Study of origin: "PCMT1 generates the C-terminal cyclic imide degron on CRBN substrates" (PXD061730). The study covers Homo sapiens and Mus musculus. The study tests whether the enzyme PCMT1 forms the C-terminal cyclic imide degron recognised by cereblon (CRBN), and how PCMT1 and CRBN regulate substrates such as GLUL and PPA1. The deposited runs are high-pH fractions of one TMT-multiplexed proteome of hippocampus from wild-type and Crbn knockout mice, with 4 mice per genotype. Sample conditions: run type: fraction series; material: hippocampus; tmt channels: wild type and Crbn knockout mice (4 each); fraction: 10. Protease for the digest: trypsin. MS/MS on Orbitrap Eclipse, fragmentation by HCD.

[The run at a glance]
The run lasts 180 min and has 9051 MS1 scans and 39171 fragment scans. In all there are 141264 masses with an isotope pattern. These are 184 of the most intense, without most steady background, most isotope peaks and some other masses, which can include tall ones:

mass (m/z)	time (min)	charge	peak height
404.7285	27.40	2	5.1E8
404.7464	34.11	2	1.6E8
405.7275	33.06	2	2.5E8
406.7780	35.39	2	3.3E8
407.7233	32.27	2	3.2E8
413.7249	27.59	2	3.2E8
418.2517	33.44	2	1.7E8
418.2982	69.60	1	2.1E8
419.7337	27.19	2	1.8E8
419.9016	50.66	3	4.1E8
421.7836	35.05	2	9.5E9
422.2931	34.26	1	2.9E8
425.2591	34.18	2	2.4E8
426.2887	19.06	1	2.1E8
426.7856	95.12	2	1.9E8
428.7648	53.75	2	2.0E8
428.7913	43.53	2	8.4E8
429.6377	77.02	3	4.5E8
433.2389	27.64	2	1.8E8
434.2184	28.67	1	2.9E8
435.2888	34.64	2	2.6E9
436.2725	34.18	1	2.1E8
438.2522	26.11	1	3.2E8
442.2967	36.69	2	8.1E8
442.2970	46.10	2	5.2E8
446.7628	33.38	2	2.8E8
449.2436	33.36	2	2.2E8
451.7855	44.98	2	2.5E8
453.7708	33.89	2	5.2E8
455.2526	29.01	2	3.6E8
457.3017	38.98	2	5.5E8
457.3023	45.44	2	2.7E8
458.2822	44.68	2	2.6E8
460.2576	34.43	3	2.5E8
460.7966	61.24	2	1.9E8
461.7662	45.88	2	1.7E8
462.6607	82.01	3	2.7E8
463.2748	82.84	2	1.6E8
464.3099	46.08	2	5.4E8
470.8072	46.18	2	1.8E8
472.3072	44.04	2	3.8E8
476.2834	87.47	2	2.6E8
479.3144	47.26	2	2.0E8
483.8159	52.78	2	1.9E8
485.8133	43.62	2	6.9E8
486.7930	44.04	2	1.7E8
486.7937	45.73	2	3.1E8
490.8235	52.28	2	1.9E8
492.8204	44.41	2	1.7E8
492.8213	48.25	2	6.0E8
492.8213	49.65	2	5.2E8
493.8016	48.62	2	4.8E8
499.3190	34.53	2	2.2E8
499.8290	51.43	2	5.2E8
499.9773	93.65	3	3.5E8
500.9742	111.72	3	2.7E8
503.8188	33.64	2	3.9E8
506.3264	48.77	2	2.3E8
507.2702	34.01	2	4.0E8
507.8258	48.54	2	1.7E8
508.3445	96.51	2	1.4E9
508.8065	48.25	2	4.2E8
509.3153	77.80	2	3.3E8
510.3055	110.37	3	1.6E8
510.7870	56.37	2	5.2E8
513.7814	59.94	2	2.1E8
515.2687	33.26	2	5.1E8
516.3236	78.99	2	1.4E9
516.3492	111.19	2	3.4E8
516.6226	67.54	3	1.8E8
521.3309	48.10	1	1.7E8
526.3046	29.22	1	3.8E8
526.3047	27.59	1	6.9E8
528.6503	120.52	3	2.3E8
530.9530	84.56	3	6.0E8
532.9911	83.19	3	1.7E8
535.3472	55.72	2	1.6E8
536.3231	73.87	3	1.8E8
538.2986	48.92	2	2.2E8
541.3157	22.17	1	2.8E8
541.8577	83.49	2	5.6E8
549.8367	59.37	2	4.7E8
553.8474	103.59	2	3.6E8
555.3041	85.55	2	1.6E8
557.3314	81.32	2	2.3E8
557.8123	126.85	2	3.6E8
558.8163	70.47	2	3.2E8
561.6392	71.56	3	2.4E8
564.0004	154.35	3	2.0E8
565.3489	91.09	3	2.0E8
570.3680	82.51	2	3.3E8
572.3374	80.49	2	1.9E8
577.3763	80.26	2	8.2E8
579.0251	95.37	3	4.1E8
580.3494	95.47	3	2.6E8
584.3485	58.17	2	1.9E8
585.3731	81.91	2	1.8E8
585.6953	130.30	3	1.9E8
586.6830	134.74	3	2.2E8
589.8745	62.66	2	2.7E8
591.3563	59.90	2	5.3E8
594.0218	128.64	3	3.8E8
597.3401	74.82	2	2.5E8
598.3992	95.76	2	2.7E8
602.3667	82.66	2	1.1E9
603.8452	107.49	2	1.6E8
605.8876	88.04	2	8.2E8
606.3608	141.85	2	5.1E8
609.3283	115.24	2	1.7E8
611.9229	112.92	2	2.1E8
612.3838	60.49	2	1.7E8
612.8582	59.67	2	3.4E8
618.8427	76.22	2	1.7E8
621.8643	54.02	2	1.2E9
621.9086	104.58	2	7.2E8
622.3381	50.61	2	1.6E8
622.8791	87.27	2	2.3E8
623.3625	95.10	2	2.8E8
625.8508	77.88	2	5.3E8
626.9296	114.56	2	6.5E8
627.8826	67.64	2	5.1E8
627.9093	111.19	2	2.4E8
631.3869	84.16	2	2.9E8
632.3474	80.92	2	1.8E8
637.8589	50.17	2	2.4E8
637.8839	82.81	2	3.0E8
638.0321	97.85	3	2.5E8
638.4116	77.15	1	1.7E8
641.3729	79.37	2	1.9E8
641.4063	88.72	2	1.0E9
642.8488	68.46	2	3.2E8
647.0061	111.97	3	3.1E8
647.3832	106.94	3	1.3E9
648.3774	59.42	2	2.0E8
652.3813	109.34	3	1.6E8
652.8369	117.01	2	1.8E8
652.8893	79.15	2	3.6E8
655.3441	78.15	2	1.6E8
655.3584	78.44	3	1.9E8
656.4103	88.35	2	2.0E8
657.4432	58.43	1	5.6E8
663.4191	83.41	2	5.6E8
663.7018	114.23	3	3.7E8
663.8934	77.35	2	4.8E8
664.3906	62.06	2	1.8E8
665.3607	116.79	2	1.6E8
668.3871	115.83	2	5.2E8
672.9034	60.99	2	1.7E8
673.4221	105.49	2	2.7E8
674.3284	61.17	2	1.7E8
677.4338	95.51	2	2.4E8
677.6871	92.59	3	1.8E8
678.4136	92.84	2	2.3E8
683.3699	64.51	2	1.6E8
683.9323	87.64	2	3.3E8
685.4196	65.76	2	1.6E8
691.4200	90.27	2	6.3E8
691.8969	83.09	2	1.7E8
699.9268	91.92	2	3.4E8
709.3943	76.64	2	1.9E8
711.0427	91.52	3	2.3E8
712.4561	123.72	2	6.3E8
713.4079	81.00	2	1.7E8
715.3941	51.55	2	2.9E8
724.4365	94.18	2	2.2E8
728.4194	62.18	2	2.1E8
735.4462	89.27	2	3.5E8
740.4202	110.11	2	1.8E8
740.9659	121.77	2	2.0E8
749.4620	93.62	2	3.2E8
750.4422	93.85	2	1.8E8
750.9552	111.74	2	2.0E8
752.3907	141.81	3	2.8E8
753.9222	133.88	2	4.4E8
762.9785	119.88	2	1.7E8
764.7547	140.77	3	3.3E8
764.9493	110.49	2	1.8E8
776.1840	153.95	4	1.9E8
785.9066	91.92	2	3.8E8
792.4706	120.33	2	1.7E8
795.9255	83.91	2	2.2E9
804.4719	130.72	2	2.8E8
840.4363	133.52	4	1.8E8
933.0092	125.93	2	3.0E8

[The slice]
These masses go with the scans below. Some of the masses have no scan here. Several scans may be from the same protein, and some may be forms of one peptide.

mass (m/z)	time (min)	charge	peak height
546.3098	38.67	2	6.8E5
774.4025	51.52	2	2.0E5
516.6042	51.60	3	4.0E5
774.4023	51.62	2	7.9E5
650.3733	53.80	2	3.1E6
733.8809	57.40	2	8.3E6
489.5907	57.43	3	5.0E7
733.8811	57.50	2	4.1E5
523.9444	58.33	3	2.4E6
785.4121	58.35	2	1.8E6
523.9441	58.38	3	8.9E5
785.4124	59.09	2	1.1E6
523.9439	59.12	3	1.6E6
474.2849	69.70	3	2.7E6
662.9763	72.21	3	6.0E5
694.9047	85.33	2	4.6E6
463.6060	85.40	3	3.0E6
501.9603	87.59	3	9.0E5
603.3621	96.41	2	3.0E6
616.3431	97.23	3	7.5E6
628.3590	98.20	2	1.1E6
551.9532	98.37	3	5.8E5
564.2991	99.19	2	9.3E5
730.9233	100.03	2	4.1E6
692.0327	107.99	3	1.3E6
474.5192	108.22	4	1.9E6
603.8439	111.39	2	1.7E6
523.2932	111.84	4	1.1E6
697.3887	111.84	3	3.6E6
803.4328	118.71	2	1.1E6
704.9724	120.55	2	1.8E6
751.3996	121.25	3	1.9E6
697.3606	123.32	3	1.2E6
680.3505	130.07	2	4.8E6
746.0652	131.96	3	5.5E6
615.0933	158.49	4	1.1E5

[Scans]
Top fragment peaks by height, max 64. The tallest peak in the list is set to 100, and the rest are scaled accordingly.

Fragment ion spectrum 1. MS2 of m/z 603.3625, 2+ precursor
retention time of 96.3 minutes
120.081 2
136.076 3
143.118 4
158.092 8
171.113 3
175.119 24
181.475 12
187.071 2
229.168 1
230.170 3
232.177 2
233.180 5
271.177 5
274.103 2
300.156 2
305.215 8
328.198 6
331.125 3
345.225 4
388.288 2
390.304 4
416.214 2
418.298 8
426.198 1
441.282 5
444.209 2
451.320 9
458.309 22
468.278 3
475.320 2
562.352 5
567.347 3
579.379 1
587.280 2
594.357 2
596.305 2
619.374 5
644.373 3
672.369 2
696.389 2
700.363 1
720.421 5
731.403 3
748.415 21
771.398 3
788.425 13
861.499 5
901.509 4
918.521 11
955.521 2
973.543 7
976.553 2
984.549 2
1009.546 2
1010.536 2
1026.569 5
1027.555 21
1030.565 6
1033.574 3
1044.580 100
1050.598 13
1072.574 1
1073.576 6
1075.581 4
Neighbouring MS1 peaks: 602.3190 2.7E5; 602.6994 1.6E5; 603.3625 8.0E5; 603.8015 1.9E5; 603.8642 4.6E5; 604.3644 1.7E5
Suggested sequence: (+304.21)-LGSGELGLR
P(correct): 99%
Peak annotations:
* 158.092 = y1-NH3
* 175.119 = y1
* 271.177 = y2-NH3
* 274.103 = internal SGE
* 300.156 = internal GEL
* 305.215 = intact tag
* 328.198 = y3-NH3
* 331.125 = internal GSGE
* 345.225 = y3
* 390.304 = a1
* 418.298 = b1
* 441.282 = y4-NH3
* 458.309 = y4
* 475.320 = b2
* 562.352 = b3
* 594.357 = p-H2O++
* 619.374 = b4
* 644.373 = y6
* 720.421 = a5
* 731.403 = y7
* 748.415 = b5
* 771.398 = y8-NH3
* 788.425 = y8
* 861.499 = b6
* 918.521 = b7

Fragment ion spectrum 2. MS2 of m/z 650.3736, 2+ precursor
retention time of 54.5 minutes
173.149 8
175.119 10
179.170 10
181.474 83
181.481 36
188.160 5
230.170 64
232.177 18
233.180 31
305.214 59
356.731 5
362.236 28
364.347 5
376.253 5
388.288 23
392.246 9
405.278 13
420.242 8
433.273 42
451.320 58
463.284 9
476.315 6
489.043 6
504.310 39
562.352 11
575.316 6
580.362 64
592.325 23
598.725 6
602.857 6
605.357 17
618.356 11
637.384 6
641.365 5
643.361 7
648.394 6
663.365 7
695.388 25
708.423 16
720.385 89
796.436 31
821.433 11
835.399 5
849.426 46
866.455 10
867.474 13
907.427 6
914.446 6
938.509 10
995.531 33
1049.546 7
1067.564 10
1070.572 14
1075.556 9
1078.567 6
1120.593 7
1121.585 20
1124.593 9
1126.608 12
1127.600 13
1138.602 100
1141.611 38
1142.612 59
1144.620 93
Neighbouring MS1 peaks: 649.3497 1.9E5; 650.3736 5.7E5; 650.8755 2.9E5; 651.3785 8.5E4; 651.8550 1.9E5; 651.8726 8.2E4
Suggested sequence: (+304.21)-GAATDEK(+304.21)
P(correct): 99%
Peak annotations:
* 305.214 = intact tag
* 362.236 = b1
* 405.278 = a2
* 433.273 = b2
* 451.320 = y1
* 476.315 = a3
* 504.310 = b3
* 562.352 = y2-H2O
* 580.362 = y2
* 605.357 = b4
* 641.365 = p-H2O++
* 695.388 = y3
* 720.385 = b5
* 796.436 = y4
* 821.433 = a6
* 849.426 = b6
* 867.474 = y5
* 938.509 = y6

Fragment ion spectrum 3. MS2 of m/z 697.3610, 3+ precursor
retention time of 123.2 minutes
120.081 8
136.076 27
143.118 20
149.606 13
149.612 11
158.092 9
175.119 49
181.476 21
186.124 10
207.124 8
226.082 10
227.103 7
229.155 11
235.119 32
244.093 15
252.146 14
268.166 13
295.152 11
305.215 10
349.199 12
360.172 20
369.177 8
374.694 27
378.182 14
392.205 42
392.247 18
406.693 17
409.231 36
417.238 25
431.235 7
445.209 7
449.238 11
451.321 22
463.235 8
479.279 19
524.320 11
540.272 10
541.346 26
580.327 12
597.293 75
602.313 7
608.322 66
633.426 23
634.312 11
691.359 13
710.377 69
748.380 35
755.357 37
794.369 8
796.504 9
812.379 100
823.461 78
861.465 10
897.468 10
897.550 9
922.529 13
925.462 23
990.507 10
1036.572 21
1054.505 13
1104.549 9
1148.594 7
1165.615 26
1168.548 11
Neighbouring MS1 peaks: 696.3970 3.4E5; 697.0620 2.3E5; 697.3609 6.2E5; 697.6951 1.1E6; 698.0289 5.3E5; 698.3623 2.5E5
Suggested sequence: (+304.21)-SSEM(+15.99)GIENVILGMPHR
P(correct): 99%
Peak annotations:
* 158.092 = y1-NH3
* 175.119 = y1
* 207.124 = internal PH-CO
* 226.082 = internal EN-H2O
* 235.119 = internal PH
* 244.093 = internal EN
* 295.152 = y2-NH3
* 305.215 = intact tag
* 392.205 = y3-NH3
* 392.247 = b1
* 409.231 = y3
* 479.279 = b2
* 540.272 = y4
* 580.327 = a3
* 597.293 = y5
* 608.322 = b3
* 691.359 = p-H2O+++
* 710.377 = y6
* 748.380 = b5-CH4SO
* 755.357 = b4
* 794.369 = b5-H2O
* 812.379 = b5
* 823.461 = y7
* 861.465 = b6-CH4SO
* 897.468 = a6
* 922.529 = y8
* 925.462 = b6
* 990.507 = b7-CH4SO
* 1036.572 = y9
* 1054.505 = b7
* 1104.549 = b8-CH4SO
* 1148.594 = y10-NH3
* 1165.615 = y10
* 1168.548 = b8

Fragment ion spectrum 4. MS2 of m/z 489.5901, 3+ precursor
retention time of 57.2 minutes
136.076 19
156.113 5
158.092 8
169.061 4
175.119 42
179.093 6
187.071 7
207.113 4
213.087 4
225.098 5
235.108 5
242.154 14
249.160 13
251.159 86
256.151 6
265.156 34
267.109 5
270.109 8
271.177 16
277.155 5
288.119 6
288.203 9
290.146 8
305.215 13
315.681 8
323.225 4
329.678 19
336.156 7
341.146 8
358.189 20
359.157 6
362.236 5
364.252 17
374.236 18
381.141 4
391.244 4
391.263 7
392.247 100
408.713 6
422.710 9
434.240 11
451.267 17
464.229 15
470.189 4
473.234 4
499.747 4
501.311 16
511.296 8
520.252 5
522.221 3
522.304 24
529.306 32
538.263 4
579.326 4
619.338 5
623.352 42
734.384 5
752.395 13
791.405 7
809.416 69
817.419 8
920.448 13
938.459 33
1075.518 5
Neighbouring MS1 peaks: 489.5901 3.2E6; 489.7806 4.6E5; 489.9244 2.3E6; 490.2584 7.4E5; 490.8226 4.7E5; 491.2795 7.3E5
Suggested sequence: (+304.21)-SHEGETAYIR
P(correct): 99%
Peak annotations:
* 136.076 = immonium Y
* 158.092 = y1-NH3
* 169.061 = internal EG-H2O
* 175.119 = y1
* 187.071 = internal EG
* 207.113 = internal AY-CO
* 235.108 = internal AY
* 249.160 = internal YI-CO
* 256.151 = b2-H2O++
* 265.156 = b2++
* 267.109 = internal HE
* 270.109 = internal GET-H2O
* 271.177 = y2-NH3
* 277.155 = internal YI
* 288.119 = internal GET
* 288.203 = y2
* 305.215 = intact tag
* 329.678 = b3++
* 336.156 = internal TAY
* 358.189 = b4++
* 359.157 = internal GETA
* 364.252 = a1
* 392.247 = b1
* 422.710 = b5++
* 434.240 = y3-NH3
* 451.267 = y3
* 464.229 = b6-H2O++
* 473.234 = b6++
* 499.747 = b7-H2O++
* 501.311 = a2
* 511.296 = b2-H2O
* 522.304 = y4
* 529.306 = b2
* 538.263 = y9++
* 623.352 = y5
* 734.384 = y6-H2O
* 752.395 = y6
* 791.405 = y7-H2O
* 809.416 = y7
* 920.448 = y8-H2O
* 938.459 = y8
* 1075.518 = y9

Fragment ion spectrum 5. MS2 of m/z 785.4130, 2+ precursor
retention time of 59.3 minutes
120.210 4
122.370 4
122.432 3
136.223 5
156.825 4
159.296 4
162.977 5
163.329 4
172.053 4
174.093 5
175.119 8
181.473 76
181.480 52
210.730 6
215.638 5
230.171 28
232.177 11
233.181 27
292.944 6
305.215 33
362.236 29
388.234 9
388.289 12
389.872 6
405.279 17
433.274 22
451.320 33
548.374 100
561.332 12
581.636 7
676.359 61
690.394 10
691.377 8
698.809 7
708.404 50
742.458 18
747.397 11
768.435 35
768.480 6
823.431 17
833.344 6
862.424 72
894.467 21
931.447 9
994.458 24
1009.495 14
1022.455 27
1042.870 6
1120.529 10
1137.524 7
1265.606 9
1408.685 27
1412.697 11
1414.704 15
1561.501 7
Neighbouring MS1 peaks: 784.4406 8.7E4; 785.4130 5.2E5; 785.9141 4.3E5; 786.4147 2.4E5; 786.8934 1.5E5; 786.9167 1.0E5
Suggested sequence: (+304.21)-GAQN(+0.98)ADC(+57.02)PK(+304.21)
P(correct): 99%
Peak annotations:
* 305.215 = intact tag
* 362.236 = b1
* 405.279 = a2
* 433.274 = b2
* 451.320 = y1
* 548.374 = y2
* 561.332 = b3
* 676.359 = b4
* 690.394 = y3-H2O
* 691.377 = y3-NH3
* 708.404 = y3
* 747.397 = b5
* 823.431 = y4
* 862.424 = b6
* 894.467 = y5
* 994.458 = a7
* 1009.495 = y6
* 1022.455 = b7
* 1120.529 = y7-NH3

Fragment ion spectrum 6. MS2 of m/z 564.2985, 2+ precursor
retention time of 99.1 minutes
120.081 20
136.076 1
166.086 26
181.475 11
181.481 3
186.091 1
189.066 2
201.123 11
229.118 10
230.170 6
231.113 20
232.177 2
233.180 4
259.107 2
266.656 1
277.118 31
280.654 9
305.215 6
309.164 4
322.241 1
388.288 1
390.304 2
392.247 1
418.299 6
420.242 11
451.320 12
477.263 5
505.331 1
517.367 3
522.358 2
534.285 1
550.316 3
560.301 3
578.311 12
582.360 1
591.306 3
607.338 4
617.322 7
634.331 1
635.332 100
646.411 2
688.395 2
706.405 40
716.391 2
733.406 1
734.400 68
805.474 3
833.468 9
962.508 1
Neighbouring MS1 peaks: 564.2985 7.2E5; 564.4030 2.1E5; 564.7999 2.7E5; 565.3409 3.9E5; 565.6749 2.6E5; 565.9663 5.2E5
Suggested sequence: (+304.21)-DGTGVVEF
P(correct): 99%
Peak annotations:
* 120.081 = immonium F
* 166.086 = y1
* 201.123 = internal VE-CO
* 229.118 = internal VE
* 277.118 = y2-H2O
* 305.215 = intact tag
* 392.247 = a1
* 420.242 = b1
* 477.263 = b2
* 550.316 = a3
* 560.301 = b3-H2O
* 578.311 = b3
* 607.338 = a4
* 617.322 = b4-H2O
* 635.332 = b4
* 706.405 = a5
* 716.391 = b5-H2O
* 734.400 = b5
* 805.474 = a6
* 833.468 = b6
* 962.508 = b7

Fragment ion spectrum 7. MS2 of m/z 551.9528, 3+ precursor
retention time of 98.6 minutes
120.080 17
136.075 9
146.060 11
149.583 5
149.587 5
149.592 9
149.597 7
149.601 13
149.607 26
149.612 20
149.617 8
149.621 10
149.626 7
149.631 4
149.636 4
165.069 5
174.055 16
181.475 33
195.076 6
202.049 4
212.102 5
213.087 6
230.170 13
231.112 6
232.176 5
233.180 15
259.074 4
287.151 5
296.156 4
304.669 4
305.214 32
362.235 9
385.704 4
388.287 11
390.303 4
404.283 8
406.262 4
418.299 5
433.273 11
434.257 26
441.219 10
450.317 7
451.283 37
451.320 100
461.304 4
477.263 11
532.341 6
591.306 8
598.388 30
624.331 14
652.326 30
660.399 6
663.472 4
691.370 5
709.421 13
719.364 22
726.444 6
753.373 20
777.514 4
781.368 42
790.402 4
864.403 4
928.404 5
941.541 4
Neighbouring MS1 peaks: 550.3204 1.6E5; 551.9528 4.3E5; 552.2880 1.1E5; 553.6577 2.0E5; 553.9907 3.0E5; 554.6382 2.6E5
Suggested sequence: (+304.21)-EW(+31.99)EM(+15.99)QFK(+304.21)
P(correct): 90%
Peak annotations:
* 120.080 = immonium F
* 305.214 = intact tag
* 406.262 = a1
* 434.257 = b1
* 451.320 = y1
* 598.388 = y2
* 624.331 = a2
* 652.326 = b2
* 709.421 = y3-NH3
* 726.444 = y3
* 753.373 = a3
* 781.368 = b3
* 864.403 = b4-CH4SO
* 928.404 = b4

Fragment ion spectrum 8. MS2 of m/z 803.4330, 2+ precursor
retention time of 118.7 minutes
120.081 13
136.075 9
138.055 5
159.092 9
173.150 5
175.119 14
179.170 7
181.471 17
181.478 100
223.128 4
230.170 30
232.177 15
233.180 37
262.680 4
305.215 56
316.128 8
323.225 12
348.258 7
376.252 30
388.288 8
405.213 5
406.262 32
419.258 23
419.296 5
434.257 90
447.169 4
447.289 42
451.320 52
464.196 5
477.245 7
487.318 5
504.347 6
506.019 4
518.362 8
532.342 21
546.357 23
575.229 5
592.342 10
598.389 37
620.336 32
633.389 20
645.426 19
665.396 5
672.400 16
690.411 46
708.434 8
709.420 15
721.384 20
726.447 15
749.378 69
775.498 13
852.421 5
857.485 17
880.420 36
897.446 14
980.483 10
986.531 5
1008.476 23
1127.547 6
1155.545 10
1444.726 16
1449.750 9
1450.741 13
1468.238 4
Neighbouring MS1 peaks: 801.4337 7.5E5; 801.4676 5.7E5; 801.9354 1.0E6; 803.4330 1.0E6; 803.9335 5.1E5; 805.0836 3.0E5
Compared with scan 7, this peptide measures about 47.99 Da lighter. Recurring here: that scan's b1, y1, y2 and y3. Shifted by that mass: scan 7's b4 to 880.420.
Suggested sequence: (+304.21)-EWEMQFK(+304.21)
P(correct): 99%
Peak annotations:
* 120.081 = immonium F
* 159.092 = immonium W
* 305.215 = intact tag
* 406.262 = a1
* 434.257 = b1
* 447.169 = internal WEM
* 451.320 = y1
* 575.229 = internal WEMQ
* 592.342 = a2
* 598.389 = y2
* 620.336 = b2
* 708.434 = y3-H2O
* 709.420 = y3-NH3
* 721.384 = a3
* 726.447 = y3
* 749.378 = b3
* 852.421 = a4
* 857.485 = y4
* 880.420 = b4
* 980.483 = a5
* 986.531 = y5
* 1008.476 = b5
* 1127.547 = a6
* 1155.545 = b6

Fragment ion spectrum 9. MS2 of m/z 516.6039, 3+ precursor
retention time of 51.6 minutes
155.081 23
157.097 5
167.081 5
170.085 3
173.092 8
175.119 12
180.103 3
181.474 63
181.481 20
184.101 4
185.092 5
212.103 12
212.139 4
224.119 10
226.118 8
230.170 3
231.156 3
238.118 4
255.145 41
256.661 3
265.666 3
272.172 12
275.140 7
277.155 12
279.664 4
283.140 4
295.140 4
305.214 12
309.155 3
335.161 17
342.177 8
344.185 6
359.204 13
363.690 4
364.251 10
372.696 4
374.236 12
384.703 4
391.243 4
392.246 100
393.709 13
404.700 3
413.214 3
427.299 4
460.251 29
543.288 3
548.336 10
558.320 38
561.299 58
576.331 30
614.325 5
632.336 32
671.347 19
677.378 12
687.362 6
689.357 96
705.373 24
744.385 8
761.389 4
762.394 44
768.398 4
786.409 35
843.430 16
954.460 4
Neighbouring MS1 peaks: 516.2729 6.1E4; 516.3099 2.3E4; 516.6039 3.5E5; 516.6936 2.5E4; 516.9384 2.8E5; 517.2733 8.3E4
Suggested sequence: (+304.21)-SPSEGPGATTSPR
P(correct): 99%
Peak annotations:
* 155.081 = internal GP
* 157.097 = internal PS-CO
* 167.081 = internal PS-H2O
* 173.092 = internal AT
* 175.119 = y1
* 180.103 = y3++
* 185.092 = internal PS
* 212.103 = internal GPG
* 226.118 = internal PGA
* 255.145 = y2-NH3
* 272.172 = y2
* 283.140 = internal GPGA
* 305.214 = intact tag
* 342.177 = y3-NH3
* 359.204 = y3
* 364.251 = a1
* 384.703 = y8-H2O++
* 392.246 = b1
* 393.709 = y8++
* 413.214 = y9-H2O++
* 460.251 = y4
* 543.288 = y5-H2O
* 548.336 = a3
* 558.320 = b3-H2O
* 561.299 = y5
* 576.331 = b3
* 614.325 = y6-H2O
* 632.336 = y6
* 671.347 = y7-H2O
* 677.378 = a4
* 687.362 = b4-H2O
* 689.357 = y7
* 705.373 = b4
* 744.385 = b5-H2O
* 762.394 = b5
* 768.398 = y8-H2O
* 786.409 = y8
* 843.430 = y9
* 954.460 = y10-H2O

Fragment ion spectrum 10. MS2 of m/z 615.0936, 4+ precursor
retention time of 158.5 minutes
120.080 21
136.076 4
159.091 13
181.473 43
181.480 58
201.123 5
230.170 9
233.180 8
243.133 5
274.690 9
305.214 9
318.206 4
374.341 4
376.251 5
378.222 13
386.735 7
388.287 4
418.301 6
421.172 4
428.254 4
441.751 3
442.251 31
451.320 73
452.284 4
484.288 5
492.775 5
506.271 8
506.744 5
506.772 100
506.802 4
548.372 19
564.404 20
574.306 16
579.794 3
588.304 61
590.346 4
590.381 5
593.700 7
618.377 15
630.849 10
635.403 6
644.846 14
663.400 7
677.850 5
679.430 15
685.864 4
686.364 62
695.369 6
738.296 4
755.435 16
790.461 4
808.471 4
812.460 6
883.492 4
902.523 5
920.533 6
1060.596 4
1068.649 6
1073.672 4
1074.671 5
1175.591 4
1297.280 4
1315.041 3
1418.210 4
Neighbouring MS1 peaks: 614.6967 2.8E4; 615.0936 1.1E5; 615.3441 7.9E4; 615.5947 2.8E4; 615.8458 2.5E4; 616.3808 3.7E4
Suggested sequence: (+304.21)-ALEHQEYITFLEDLK(+304.21)
P(correct): 99%
Peak annotations:
* 120.080 = immonium F
* 136.076 = immonium Y
* 243.133 = internal LE
* 305.214 = intact tag
* 376.251 = b1
* 378.222 = b4++
* 421.172 = internal QEY
* 442.251 = b5++
* 451.320 = y1
* 506.772 = b6++
* 564.404 = y2
* 579.794 = b7-NH3++
* 588.304 = b7++
* 590.381 = a3
* 618.377 = b3
* 644.846 = b8++
* 679.430 = y3
* 686.364 = b9-H2O++
* 695.369 = b9++
* 755.435 = b4
* 790.461 = y4-H2O
* 808.471 = y4
* 883.492 = b5
* 1175.591 = b7

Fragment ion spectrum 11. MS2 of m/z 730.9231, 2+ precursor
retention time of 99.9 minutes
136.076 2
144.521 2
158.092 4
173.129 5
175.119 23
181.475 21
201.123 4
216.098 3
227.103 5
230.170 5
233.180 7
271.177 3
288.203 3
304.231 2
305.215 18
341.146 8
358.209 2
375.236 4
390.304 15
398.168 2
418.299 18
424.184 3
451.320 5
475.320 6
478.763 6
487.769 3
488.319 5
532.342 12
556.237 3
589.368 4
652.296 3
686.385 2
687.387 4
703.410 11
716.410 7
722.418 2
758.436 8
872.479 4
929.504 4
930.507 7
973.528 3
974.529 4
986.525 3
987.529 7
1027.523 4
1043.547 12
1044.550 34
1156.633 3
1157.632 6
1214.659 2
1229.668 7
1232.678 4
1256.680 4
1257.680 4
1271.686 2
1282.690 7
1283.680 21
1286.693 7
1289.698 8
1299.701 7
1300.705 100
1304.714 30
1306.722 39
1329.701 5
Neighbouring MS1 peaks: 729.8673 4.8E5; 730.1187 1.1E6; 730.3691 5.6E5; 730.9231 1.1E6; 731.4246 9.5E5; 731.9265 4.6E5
Suggested sequence: (+304.21)-IGGPENTLSLR
P(correct): 99%
Peak annotations:
* 158.092 = y1-NH3
* 175.119 = y1
* 271.177 = y2-NH3
* 288.203 = y2
* 305.215 = intact tag
* 341.146 = internal PEN
* 358.209 = y3-NH3
* 375.236 = y3
* 390.304 = a1
* 398.168 = internal GPEN
* 418.299 = b1
* 475.320 = b2
* 488.319 = y4
* 532.342 = b3
* 589.368 = y5
* 686.385 = y6-NH3
* 703.410 = y6
* 758.436 = b5
* 872.479 = b6
* 929.504 = y8
* 973.528 = b7
* 986.525 = y9
* 1043.547 = y10

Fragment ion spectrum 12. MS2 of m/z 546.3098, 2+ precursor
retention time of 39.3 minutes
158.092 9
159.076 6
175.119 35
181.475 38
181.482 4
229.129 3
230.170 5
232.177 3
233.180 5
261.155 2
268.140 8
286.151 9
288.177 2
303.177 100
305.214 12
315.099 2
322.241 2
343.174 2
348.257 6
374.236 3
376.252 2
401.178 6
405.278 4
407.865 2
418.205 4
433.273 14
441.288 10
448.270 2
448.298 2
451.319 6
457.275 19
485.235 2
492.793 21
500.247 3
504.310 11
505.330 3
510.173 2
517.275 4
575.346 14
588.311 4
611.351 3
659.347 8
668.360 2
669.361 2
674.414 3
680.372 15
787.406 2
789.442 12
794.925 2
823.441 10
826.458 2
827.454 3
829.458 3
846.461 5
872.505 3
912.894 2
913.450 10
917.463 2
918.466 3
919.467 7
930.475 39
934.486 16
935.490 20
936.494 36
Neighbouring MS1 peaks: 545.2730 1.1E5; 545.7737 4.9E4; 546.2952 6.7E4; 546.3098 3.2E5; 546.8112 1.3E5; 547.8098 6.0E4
Suggested sequence: (+304.21)-GAALGDQR
P(correct): 50%
Next best: something else 50%
Peak annotations:
* 158.092 = y1-NH3
* 175.119 = y1
* 286.151 = y2-NH3
* 303.177 = y2
* 305.214 = intact tag
* 401.178 = y3-NH3
* 405.278 = a2
* 418.205 = y3
* 433.273 = b2
* 504.310 = b3
* 588.311 = y5
* 659.347 = y6
* 674.414 = b5
* 789.442 = b6

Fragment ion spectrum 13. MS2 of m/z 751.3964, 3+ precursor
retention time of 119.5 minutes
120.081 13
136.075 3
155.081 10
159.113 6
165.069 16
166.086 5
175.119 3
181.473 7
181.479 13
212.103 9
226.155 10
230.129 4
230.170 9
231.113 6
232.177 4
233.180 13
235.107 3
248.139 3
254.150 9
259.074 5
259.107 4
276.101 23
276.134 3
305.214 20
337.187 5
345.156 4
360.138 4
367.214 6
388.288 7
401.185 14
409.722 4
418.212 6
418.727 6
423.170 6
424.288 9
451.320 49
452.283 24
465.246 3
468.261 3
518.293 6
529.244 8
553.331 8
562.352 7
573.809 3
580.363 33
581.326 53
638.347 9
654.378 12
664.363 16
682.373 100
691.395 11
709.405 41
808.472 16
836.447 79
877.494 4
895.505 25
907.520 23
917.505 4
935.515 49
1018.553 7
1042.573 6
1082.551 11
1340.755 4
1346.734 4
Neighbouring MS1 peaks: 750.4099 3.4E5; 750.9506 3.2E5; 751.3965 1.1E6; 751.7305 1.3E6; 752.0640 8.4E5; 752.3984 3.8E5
Suggested sequence: (+304.21)-FETPGVM(+15.99)QFSVEEK(+304.21)
P(correct): 99%
Peak annotations:
* 120.081 = immonium F
* 155.081 = internal PG
* 235.107 = internal FS
* 248.139 = internal QF-CO
* 254.150 = internal PGV
* 276.101 = internal M(+15.99)Q
* 276.134 = internal QF
* 305.214 = intact tag
* 401.185 = internal PGVM(+15.99)
* 423.170 = internal M(+15.99)QF
* 424.288 = a1
* 451.320 = y1
* 452.283 = b1
* 529.244 = internal PGVM(+15.99)Q
* 553.331 = a2
* 562.352 = y2-H2O
* 580.363 = y2
* 581.326 = b2
* 654.378 = a3
* 664.363 = b3-H2O
* 682.373 = b3
* 691.395 = y3-H2O
* 709.405 = y3
* 808.472 = y4
* 836.447 = b5
* 877.494 = y5-H2O
* 895.505 = y5
* 907.520 = a6
* 917.505 = b6-H2O
* 935.515 = b6
* 1018.553 = b7-CH4SO
* 1042.573 = y6
* 1082.551 = b7

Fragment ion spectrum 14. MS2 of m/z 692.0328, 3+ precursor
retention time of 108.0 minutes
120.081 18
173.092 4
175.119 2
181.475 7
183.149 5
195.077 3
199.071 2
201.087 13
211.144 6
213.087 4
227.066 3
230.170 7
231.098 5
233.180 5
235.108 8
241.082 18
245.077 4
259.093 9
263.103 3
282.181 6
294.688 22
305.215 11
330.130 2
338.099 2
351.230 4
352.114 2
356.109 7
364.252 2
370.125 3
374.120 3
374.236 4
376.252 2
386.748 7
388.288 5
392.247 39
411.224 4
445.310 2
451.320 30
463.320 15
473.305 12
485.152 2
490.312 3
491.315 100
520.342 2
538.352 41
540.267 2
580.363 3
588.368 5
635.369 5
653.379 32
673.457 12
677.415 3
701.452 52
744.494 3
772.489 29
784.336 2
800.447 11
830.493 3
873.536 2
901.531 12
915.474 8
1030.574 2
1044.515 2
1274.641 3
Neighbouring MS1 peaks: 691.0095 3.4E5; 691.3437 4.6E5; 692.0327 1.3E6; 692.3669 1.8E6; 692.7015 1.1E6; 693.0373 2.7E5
Suggested sequence: (+304.21)-SVPLAEEEDFDSK(+304.21)
P(correct): 99%
Peak annotations:
* 120.081 = immonium F
* 173.092 = internal AE-CO
* 183.149 = internal PL-CO
* 201.087 = internal AE
* 211.144 = internal PL
* 227.066 = internal ED-H2O
* 231.098 = internal EE-CO
* 235.108 = internal DF-CO
* 241.082 = internal EE-H2O
* 245.077 = internal ED
* 259.093 = internal EE
* 263.103 = internal DF
* 282.181 = internal PLA
* 305.215 = intact tag
* 330.130 = internal AEE
* 356.109 = internal EED-H2O
* 364.252 = a1
* 374.120 = internal EED
* 392.247 = b1
* 411.224 = internal PLAE
* 451.320 = y1
* 463.320 = a2
* 473.305 = b2-H2O
* 491.315 = b2
* 520.342 = y2-H2O
* 538.352 = y2
* 540.267 = internal PLAEE
* 588.368 = b3
* 635.369 = y3-H2O
* 653.379 = y3
* 673.457 = a4
* 701.452 = b4
* 744.494 = a5
* 772.489 = b5
* 800.447 = y4
* 873.536 = a6
* 901.531 = b6
* 915.474 = y5
* 1030.574 = b7
* 1044.515 = y6
* 1274.641 = b9

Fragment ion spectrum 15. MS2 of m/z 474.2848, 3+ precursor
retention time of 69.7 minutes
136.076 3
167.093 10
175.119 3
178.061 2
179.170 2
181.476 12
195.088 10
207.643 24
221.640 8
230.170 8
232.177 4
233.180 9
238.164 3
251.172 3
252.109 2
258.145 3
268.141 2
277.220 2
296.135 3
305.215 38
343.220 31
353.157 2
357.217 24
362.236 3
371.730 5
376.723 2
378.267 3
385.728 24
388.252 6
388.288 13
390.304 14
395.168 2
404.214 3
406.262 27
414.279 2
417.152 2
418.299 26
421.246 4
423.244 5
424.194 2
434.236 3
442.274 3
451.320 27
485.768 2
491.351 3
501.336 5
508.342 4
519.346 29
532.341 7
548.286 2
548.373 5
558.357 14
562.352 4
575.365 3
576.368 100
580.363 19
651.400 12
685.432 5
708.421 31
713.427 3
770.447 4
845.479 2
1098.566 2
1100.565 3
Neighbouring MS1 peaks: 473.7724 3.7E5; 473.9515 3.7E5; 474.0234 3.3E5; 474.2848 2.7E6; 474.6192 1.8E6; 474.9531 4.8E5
Suggested sequence: (+304.21)-LTGHGAEK(+304.21)
P(correct): 99%
Peak annotations:
* 167.093 = internal GH-CO
* 195.088 = internal GH
* 252.109 = internal GHG
* 296.135 = internal TGH
* 305.215 = intact tag
* 353.157 = internal TGHG
* 357.217 = b4++
* 376.723 = b5-H2O++
* 385.728 = b5++
* 390.304 = a1
* 395.168 = internal HGAE
* 418.299 = b1
* 421.246 = b6++
* 423.244 = y5++
* 451.320 = y1
* 485.768 = b7++
* 491.351 = a2
* 501.336 = b2-H2O
* 519.346 = b2
* 548.373 = a3
* 558.357 = b3-H2O
* 562.352 = y2-H2O
* 576.368 = b3
* 580.363 = y2
* 651.400 = y3
* 685.432 = a4
* 708.421 = y4
* 713.427 = b4
* 770.447 = b5
* 845.479 = y5

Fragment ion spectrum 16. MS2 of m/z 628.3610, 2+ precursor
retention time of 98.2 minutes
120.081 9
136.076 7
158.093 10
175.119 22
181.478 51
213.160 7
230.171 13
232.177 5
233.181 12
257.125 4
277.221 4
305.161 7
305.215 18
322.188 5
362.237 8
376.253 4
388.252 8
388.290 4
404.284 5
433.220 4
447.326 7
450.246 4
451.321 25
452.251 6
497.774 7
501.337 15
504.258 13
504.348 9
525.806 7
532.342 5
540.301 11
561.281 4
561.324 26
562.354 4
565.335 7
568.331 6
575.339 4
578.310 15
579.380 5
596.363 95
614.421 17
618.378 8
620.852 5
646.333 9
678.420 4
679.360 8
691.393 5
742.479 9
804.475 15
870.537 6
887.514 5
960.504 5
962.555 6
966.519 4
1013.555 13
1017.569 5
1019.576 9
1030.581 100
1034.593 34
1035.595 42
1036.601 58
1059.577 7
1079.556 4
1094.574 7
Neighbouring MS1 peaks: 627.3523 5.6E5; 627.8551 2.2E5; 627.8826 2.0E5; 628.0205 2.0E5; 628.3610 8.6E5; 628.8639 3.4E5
Suggested sequence: (+304.21)-M(+15.99)LIQQFR
P(correct): 90%
Peak annotations:
* 120.081 = immonium F
* 158.093 = y1-NH3
* 175.119 = y1
* 305.161 = y2-NH3
* 305.215 = intact tag
* 322.188 = y2
* 433.220 = y3-NH3
* 450.246 = y3
* 452.251 = b1
* 501.337 = b2-CH4SO
* 561.281 = y4-NH3
* 565.335 = b2
* 578.310 = y4
* 596.363 = p-CH4SO++
* 614.421 = b3-CH4SO
* 678.420 = b3
* 691.393 = y5
* 742.479 = b4-CH4SO
* 804.475 = y6
* 870.537 = b5-CH4SO

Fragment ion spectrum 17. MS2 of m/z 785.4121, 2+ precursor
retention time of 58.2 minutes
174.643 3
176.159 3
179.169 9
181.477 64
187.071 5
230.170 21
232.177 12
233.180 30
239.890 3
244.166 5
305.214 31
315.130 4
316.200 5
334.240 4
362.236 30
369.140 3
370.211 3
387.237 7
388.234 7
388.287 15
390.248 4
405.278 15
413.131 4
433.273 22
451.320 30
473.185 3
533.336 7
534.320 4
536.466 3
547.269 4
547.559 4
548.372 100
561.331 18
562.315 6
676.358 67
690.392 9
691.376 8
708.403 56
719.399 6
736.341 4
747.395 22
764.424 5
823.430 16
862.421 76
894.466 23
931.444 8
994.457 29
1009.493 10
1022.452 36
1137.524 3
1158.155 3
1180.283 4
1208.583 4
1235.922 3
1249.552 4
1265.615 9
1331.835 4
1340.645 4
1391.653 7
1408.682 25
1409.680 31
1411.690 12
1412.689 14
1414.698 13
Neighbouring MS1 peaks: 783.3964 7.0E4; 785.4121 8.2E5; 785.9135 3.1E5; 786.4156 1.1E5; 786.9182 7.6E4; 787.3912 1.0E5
The same precursor as scan 5. Shared peaks include scan 5's b6, b7, y1, y2, y3, y4, y5 and y6.
Suggested sequence: (+304.21)-GAQN(+0.98)ADC(+57.02)PK(+304.21)
P(correct): 99%
Peak annotations:
* 187.071 = internal N(+0.98)A
* 305.214 = intact tag
* 315.130 = internal AQN(+0.98)
* 334.240 = a1
* 362.236 = b1
* 405.278 = a2
* 433.273 = b2
* 451.320 = y1
* 533.336 = a3
* 548.372 = y2
* 561.331 = b3
* 676.358 = b4
* 690.392 = y3-H2O
* 691.376 = y3-NH3
* 708.403 = y3
* 719.399 = a5
* 747.395 = b5
* 823.430 = y4
* 862.421 = b6
* 894.466 = y5
* 994.457 = a7
* 1009.493 = y6
* 1022.452 = b7
* 1208.583 = y8

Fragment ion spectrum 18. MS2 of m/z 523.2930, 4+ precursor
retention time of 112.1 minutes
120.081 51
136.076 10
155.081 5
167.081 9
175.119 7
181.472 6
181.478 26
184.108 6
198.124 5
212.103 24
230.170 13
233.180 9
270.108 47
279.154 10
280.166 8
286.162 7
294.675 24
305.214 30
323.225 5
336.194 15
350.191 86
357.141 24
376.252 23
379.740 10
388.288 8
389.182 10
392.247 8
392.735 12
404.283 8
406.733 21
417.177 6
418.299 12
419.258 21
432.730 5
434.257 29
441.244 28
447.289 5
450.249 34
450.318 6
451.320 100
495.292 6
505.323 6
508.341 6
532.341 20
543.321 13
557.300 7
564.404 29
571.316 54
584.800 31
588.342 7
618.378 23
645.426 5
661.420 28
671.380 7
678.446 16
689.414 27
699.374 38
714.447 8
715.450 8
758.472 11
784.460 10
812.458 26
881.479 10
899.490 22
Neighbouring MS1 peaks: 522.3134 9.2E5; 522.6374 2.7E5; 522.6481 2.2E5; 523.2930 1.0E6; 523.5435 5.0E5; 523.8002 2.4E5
Suggested sequence: (+304.21)-EHQISPGDFPNLK(+304.21)
P(correct): 99%
Peak annotations:
* 120.081 = immonium F
* 155.081 = internal PG
* 184.108 = internal PN-CO
* 212.103 = internal PN
* 270.108 = internal PGD
* 286.162 = b2++
* 305.214 = intact tag
* 350.191 = b3++
* 357.141 = internal SPGD
* 379.740 = y4-NH3++
* 406.733 = b4++
* 417.177 = internal PGDF
* 434.257 = b1
* 441.244 = b5-H2O++
* 450.249 = b5++
* 451.320 = y1
* 543.321 = a2
* 564.404 = y2
* 571.316 = b2
* 584.800 = b8++
* 661.420 = y3-NH3
* 671.380 = a3
* 678.446 = y3
* 699.374 = b3
* 758.472 = y4-NH3
* 784.460 = a4
* 812.458 = b4
* 881.479 = b5-H2O
* 899.490 = b5

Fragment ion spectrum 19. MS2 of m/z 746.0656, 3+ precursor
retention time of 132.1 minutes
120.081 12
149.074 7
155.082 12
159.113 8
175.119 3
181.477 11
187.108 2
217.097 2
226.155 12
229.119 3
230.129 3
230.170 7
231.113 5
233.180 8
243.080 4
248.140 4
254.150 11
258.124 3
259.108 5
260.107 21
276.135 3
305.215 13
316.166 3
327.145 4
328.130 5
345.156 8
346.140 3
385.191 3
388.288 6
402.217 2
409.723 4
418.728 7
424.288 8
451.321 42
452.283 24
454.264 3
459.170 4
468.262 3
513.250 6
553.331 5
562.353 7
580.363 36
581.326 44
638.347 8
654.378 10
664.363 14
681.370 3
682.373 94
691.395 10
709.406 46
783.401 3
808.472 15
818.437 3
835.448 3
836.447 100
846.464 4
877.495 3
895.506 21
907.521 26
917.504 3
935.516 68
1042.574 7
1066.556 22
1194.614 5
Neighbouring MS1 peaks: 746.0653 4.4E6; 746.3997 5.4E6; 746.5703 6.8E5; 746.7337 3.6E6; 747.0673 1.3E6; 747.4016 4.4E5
Compared with scan 13, this peptide measures about 15.99 Da lighter. Shared peaks include that scan's b5, b6, y1, y2, y3, y4, y5 and y6. Shifted by that mass: scan 13's b7 to 1066.556.
Suggested sequence: (+304.21)-FETPGVMQFSVEEK(+304.21)
P(correct): 99%
Peak annotations:
* 120.081 = immonium F
* 155.082 = internal PG
* 159.113 = internal SV-CO
* 187.108 = internal SV
* 229.119 = internal VE
* 248.140 = internal QF-CO
* 254.150 = internal PGV
* 260.107 = internal MQ
* 276.135 = internal QF
* 305.215 = intact tag
* 385.191 = internal PGVM
* 424.288 = a1
* 451.321 = y1
* 452.283 = b1
* 513.250 = internal PGVMQ
* 553.331 = a2
* 562.353 = y2-H2O
* 580.363 = y2
* 581.326 = b2
* 654.378 = a3
* 664.363 = b3-H2O
* 682.373 = b3
* 691.395 = y3-H2O
* 709.406 = y3
* 808.472 = y4
* 818.437 = b5-H2O
* 836.447 = b5
* 877.495 = y5-H2O
* 895.506 = y5
* 907.521 = a6
* 917.504 = b6-H2O
* 935.516 = b6
* 1042.574 = y6
* 1066.556 = b7
* 1194.614 = b8

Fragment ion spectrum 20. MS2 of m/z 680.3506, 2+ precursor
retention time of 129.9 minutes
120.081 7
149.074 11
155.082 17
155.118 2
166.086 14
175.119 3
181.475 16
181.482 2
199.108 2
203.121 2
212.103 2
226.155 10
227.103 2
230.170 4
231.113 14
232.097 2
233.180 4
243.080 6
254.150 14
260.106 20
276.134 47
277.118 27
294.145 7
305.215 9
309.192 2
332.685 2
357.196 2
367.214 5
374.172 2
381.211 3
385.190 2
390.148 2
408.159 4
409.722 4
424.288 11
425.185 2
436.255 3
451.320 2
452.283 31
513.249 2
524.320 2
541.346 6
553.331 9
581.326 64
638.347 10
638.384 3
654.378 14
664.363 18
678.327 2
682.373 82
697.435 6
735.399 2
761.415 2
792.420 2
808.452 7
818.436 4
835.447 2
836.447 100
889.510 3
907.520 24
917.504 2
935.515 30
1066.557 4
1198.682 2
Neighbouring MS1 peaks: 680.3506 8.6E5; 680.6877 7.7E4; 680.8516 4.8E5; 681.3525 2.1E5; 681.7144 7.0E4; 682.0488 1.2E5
Relative to scan 19, this peptide measures about 876.49 Da lighter. Recurring here: that scan's b1, b2, b3, b5, b6 and b7. Shifted by that mass: that scan's y6 to 166.086 (y1 here).
Suggested sequence: (+304.21)-FETPGVMQF
P(correct): 99%
Peak annotations:
* 120.081 = immonium F
* 155.082 = internal PG
* 166.086 = y1
* 199.108 = internal TP
* 254.150 = internal PGV
* 260.106 = internal MQ
* 276.134 = y2-H2O
* 277.118 = y2-NH3
* 294.145 = y2
* 305.215 = intact tag
* 385.190 = internal PGVM
* 408.159 = y3-NH3
* 424.288 = a1
* 425.185 = y3
* 452.283 = b1
* 513.249 = internal PGVMQ
* 553.331 = a2
* 581.326 = b2
* 654.378 = a3
* 664.363 = b3-H2O
* 678.327 = y6
* 682.373 = b3
* 761.415 = b4-H2O
* 808.452 = a5
* 818.436 = b5-H2O
* 836.447 = b5
* 907.520 = a6
* 917.504 = b6-H2O
* 935.515 = b6
* 1066.557 = b7

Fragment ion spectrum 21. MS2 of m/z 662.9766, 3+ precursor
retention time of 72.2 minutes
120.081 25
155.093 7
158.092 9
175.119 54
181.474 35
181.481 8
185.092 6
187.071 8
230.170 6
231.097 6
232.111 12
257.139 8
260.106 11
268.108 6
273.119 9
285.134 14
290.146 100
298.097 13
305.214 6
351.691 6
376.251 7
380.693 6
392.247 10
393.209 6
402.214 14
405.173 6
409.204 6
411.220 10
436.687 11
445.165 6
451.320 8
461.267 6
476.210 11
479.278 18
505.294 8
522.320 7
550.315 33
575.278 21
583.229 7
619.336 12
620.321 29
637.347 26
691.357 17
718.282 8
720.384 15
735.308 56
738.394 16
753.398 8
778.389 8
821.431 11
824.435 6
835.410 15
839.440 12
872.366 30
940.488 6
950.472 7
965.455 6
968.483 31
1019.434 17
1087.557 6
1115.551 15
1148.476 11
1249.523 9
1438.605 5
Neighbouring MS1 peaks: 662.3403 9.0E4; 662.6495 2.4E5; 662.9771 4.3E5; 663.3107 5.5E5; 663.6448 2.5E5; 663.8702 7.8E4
Suggested sequence: (+304.21)-SSASTTEFHC(+57.02)VADDR
P(correct): 99%
Peak annotations:
* 120.081 = immonium F
* 158.092 = y1-NH3
* 175.119 = y1
* 187.071 = internal AD
* 231.097 = internal TE
* 232.111 = internal C(+57.02)V-CO
* 257.139 = internal FH-CO
* 260.106 = internal C(+57.02)V
* 273.119 = y2-NH3
* 285.134 = internal FH
* 290.146 = y2
* 298.097 = internal HC(+57.02)
* 305.214 = intact tag
* 392.247 = b1
* 405.173 = y3
* 436.687 = y7++
* 445.165 = internal FHC(+57.02)
* 461.267 = b2-H2O
* 476.210 = y4
* 479.278 = b2
* 522.320 = a3
* 550.315 = b3
* 575.278 = y5
* 619.336 = b4-H2O
* 637.347 = b4
* 718.282 = y6-NH3
* 720.384 = b5-H2O
* 735.308 = y6
* 738.394 = b5
* 821.431 = b6-H2O
* 839.440 = b6
* 872.366 = y7
* 940.488 = a7
* 950.472 = b7-H2O
* 968.483 = b7
* 1019.434 = y8
* 1087.557 = a8
* 1115.551 = b8
* 1148.476 = y9
* 1249.523 = y10

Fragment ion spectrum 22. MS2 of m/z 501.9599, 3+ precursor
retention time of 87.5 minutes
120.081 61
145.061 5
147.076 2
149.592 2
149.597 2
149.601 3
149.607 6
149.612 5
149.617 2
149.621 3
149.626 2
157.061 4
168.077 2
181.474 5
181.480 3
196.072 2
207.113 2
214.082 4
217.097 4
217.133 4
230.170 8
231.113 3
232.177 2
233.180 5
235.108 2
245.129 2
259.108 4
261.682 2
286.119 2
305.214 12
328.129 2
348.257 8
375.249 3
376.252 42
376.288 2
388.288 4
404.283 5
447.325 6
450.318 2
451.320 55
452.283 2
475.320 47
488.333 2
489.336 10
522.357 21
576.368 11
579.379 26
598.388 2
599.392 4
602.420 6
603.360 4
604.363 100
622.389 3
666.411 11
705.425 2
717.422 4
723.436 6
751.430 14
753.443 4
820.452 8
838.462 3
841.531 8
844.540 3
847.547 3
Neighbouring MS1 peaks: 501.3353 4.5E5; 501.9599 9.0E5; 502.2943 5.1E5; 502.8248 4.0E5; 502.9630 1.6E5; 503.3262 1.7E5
Suggested sequence: (+304.21)-AVEFSSGAK(+304.21)
P(correct): 99%
Peak annotations:
* 120.081 = immonium F
* 145.061 = internal SG
* 207.113 = internal FS-CO
* 217.097 = internal FS-H2O
* 235.108 = internal FS
* 261.682 = y2++
* 305.214 = intact tag
* 348.257 = a1
* 376.252 = b1
* 447.325 = a2
* 451.320 = y1
* 475.320 = b2
* 522.357 = y2
* 576.368 = a3
* 579.379 = y3
* 604.363 = b3
* 666.411 = y4
* 723.436 = a4
* 751.430 = b4
* 753.443 = y5
* 820.452 = b5-H2O
* 838.462 = b5

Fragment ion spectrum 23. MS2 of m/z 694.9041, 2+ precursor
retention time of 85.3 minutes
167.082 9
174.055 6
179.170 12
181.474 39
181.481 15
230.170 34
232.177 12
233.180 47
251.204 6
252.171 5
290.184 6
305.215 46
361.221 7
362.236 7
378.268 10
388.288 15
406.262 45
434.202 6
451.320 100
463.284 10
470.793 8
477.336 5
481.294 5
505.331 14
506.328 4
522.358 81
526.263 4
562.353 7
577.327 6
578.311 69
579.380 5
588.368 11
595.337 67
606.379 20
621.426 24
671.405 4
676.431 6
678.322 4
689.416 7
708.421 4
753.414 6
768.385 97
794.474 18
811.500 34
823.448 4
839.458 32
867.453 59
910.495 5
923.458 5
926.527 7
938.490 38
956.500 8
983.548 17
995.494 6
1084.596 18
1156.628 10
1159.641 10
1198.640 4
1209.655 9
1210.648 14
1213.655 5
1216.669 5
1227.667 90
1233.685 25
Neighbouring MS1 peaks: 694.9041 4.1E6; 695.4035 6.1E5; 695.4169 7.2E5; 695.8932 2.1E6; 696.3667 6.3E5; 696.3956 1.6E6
Suggested sequence: (+304.21)-TGDW(+3.99)VAK(+304.21)
P(correct): 90%
Peak annotations:
* 305.215 = intact tag
* 378.268 = a1
* 406.262 = b1
* 451.320 = y1
* 463.284 = b2
* 505.331 = y2-NH3
* 522.358 = y2
* 578.311 = b3
* 621.426 = y3
* 768.385 = b4
* 794.474 = y4-NH3
* 811.500 = y4
* 839.458 = a5
* 867.453 = b5
* 910.495 = a6
* 926.527 = y5
* 938.490 = b6
* 983.548 = y6

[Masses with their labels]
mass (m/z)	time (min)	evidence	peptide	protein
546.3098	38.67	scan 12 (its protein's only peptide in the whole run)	(+304.21)-GAALGDQR (only a guess)	Mecp2, if the peptide is right (rests on one peptide)
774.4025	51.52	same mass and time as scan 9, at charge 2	(+304.21)-SPSEGPGATTSPR	Apc
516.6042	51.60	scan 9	(+304.21)-SPSEGPGATTSPR	Apc
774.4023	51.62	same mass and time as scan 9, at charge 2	(+304.21)-SPSEGPGATTSPR	Apc
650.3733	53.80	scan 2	(+304.21)-GAATDEK(+304.21)	Apc
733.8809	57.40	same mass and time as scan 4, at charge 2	(+304.21)-SHEGETAYIR	Srsf1
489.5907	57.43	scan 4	(+304.21)-SHEGETAYIR	Srsf1
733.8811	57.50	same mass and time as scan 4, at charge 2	(+304.21)-SHEGETAYIR	Srsf1
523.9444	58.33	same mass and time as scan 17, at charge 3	(+304.21)-GAQN(+0.98)ADC(+57.02)PK(+304.21)	Asrgl1
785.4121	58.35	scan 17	(+304.21)-GAQN(+0.98)ADC(+57.02)PK(+304.21)	Asrgl1
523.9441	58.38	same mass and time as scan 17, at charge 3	(+304.21)-GAQN(+0.98)ADC(+57.02)PK(+304.21)	Asrgl1
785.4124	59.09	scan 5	(+304.21)-GAQN(+0.98)ADC(+57.02)PK(+304.21)	Asrgl1
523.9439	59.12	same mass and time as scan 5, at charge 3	(+304.21)-GAQN(+0.98)ADC(+57.02)PK(+304.21)	Asrgl1
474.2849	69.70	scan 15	(+304.21)-LTGHGAEK(+304.21)	Asrgl1
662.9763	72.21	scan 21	(+304.21)-SSASTTEFHC(+57.02)VADDR	Apc
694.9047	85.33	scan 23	(+304.21)-TGDW(+3.99)VAK(+304.21)	Asrgl1
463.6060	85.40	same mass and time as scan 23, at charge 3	(+304.21)-TGDW(+3.99)VAK(+304.21)	Asrgl1
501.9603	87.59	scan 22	(+304.21)-AVEFSSGAK(+304.21)	Apc
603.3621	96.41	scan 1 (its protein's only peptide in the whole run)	(+304.21)-LGSGELGLR	Ano8 (rests on one peptide)
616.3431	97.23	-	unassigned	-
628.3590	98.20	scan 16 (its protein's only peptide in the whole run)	(+304.21)-M(+15.99)LIQQFR	Maea (rests on one peptide)
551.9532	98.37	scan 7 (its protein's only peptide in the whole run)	(+304.21)-EW(+31.99)EM(+15.99)QFK(+304.21)	Pgrmc2 (rests on one peptide)
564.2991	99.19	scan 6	(+304.21)-DGTGVVEF	Srsf1
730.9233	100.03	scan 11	(+304.21)-IGGPENTLSLR	Ogdhl
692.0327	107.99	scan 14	(+304.21)-SVPLAEEEDFDSK(+304.21)	Ttbk1
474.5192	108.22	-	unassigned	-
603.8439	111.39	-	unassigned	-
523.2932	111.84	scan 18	(+304.21)-EHQISPGDFPNLK(+304.21)	Ehd3
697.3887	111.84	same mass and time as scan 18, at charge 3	(+304.21)-EHQISPGDFPNLK(+304.21)	Ehd3
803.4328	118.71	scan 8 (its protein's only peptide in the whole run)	(+304.21)-EWEMQFK(+304.21)	Pgrmc2 (rests on one peptide)
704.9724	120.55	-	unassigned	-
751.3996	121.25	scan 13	(+304.21)-FETPGVM(+15.99)QFSVEEK(+304.21)	Ogdhl
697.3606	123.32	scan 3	(+304.21)-SSEM(+15.99)GIENVILGMPHR	Ogdhl
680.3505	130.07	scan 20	(+304.21)-FETPGVMQF	Ogdhl
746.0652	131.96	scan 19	(+304.21)-FETPGVMQFSVEEK(+304.21)	Ogdhl
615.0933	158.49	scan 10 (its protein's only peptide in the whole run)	(+304.21)-ALEHQEYITFLEDLK(+304.21)	C1qbp (rests on one peptide)

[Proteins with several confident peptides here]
- Scans 2, 9, 21 and 22: 4 peptides of Adenomatous polyposis coli protein (Apc, Q61315). These scans cover residues 903-917, 1350-1358, 1942-1948 and 2260-2272 of its 2845 residues.
- Scans 3, 11, 13, 19 and 20: 4 peptides of 2-oxoglutarate dehydrogenase-like, mitochondrial (Ogdhl, E9Q7L0). These scans cover residues 200-210, 244-257 and 303-318 of its 1029 residues.
- Scans 4 and 6: 2 peptides of Serine/arginine-rich splicing factor 1 (Srsf1, Q6PDM2). These scans cover residues 155-162 and 182-191 of its 248 residues.
- Scans 5, 15, 17 and 23: 3 peptides of Isoaspartyl peptidase/L-asparaginase (Asrgl1, Q8C0M9). These scans cover residues 134-141, 173-181 and 288-294 of its 326 residues.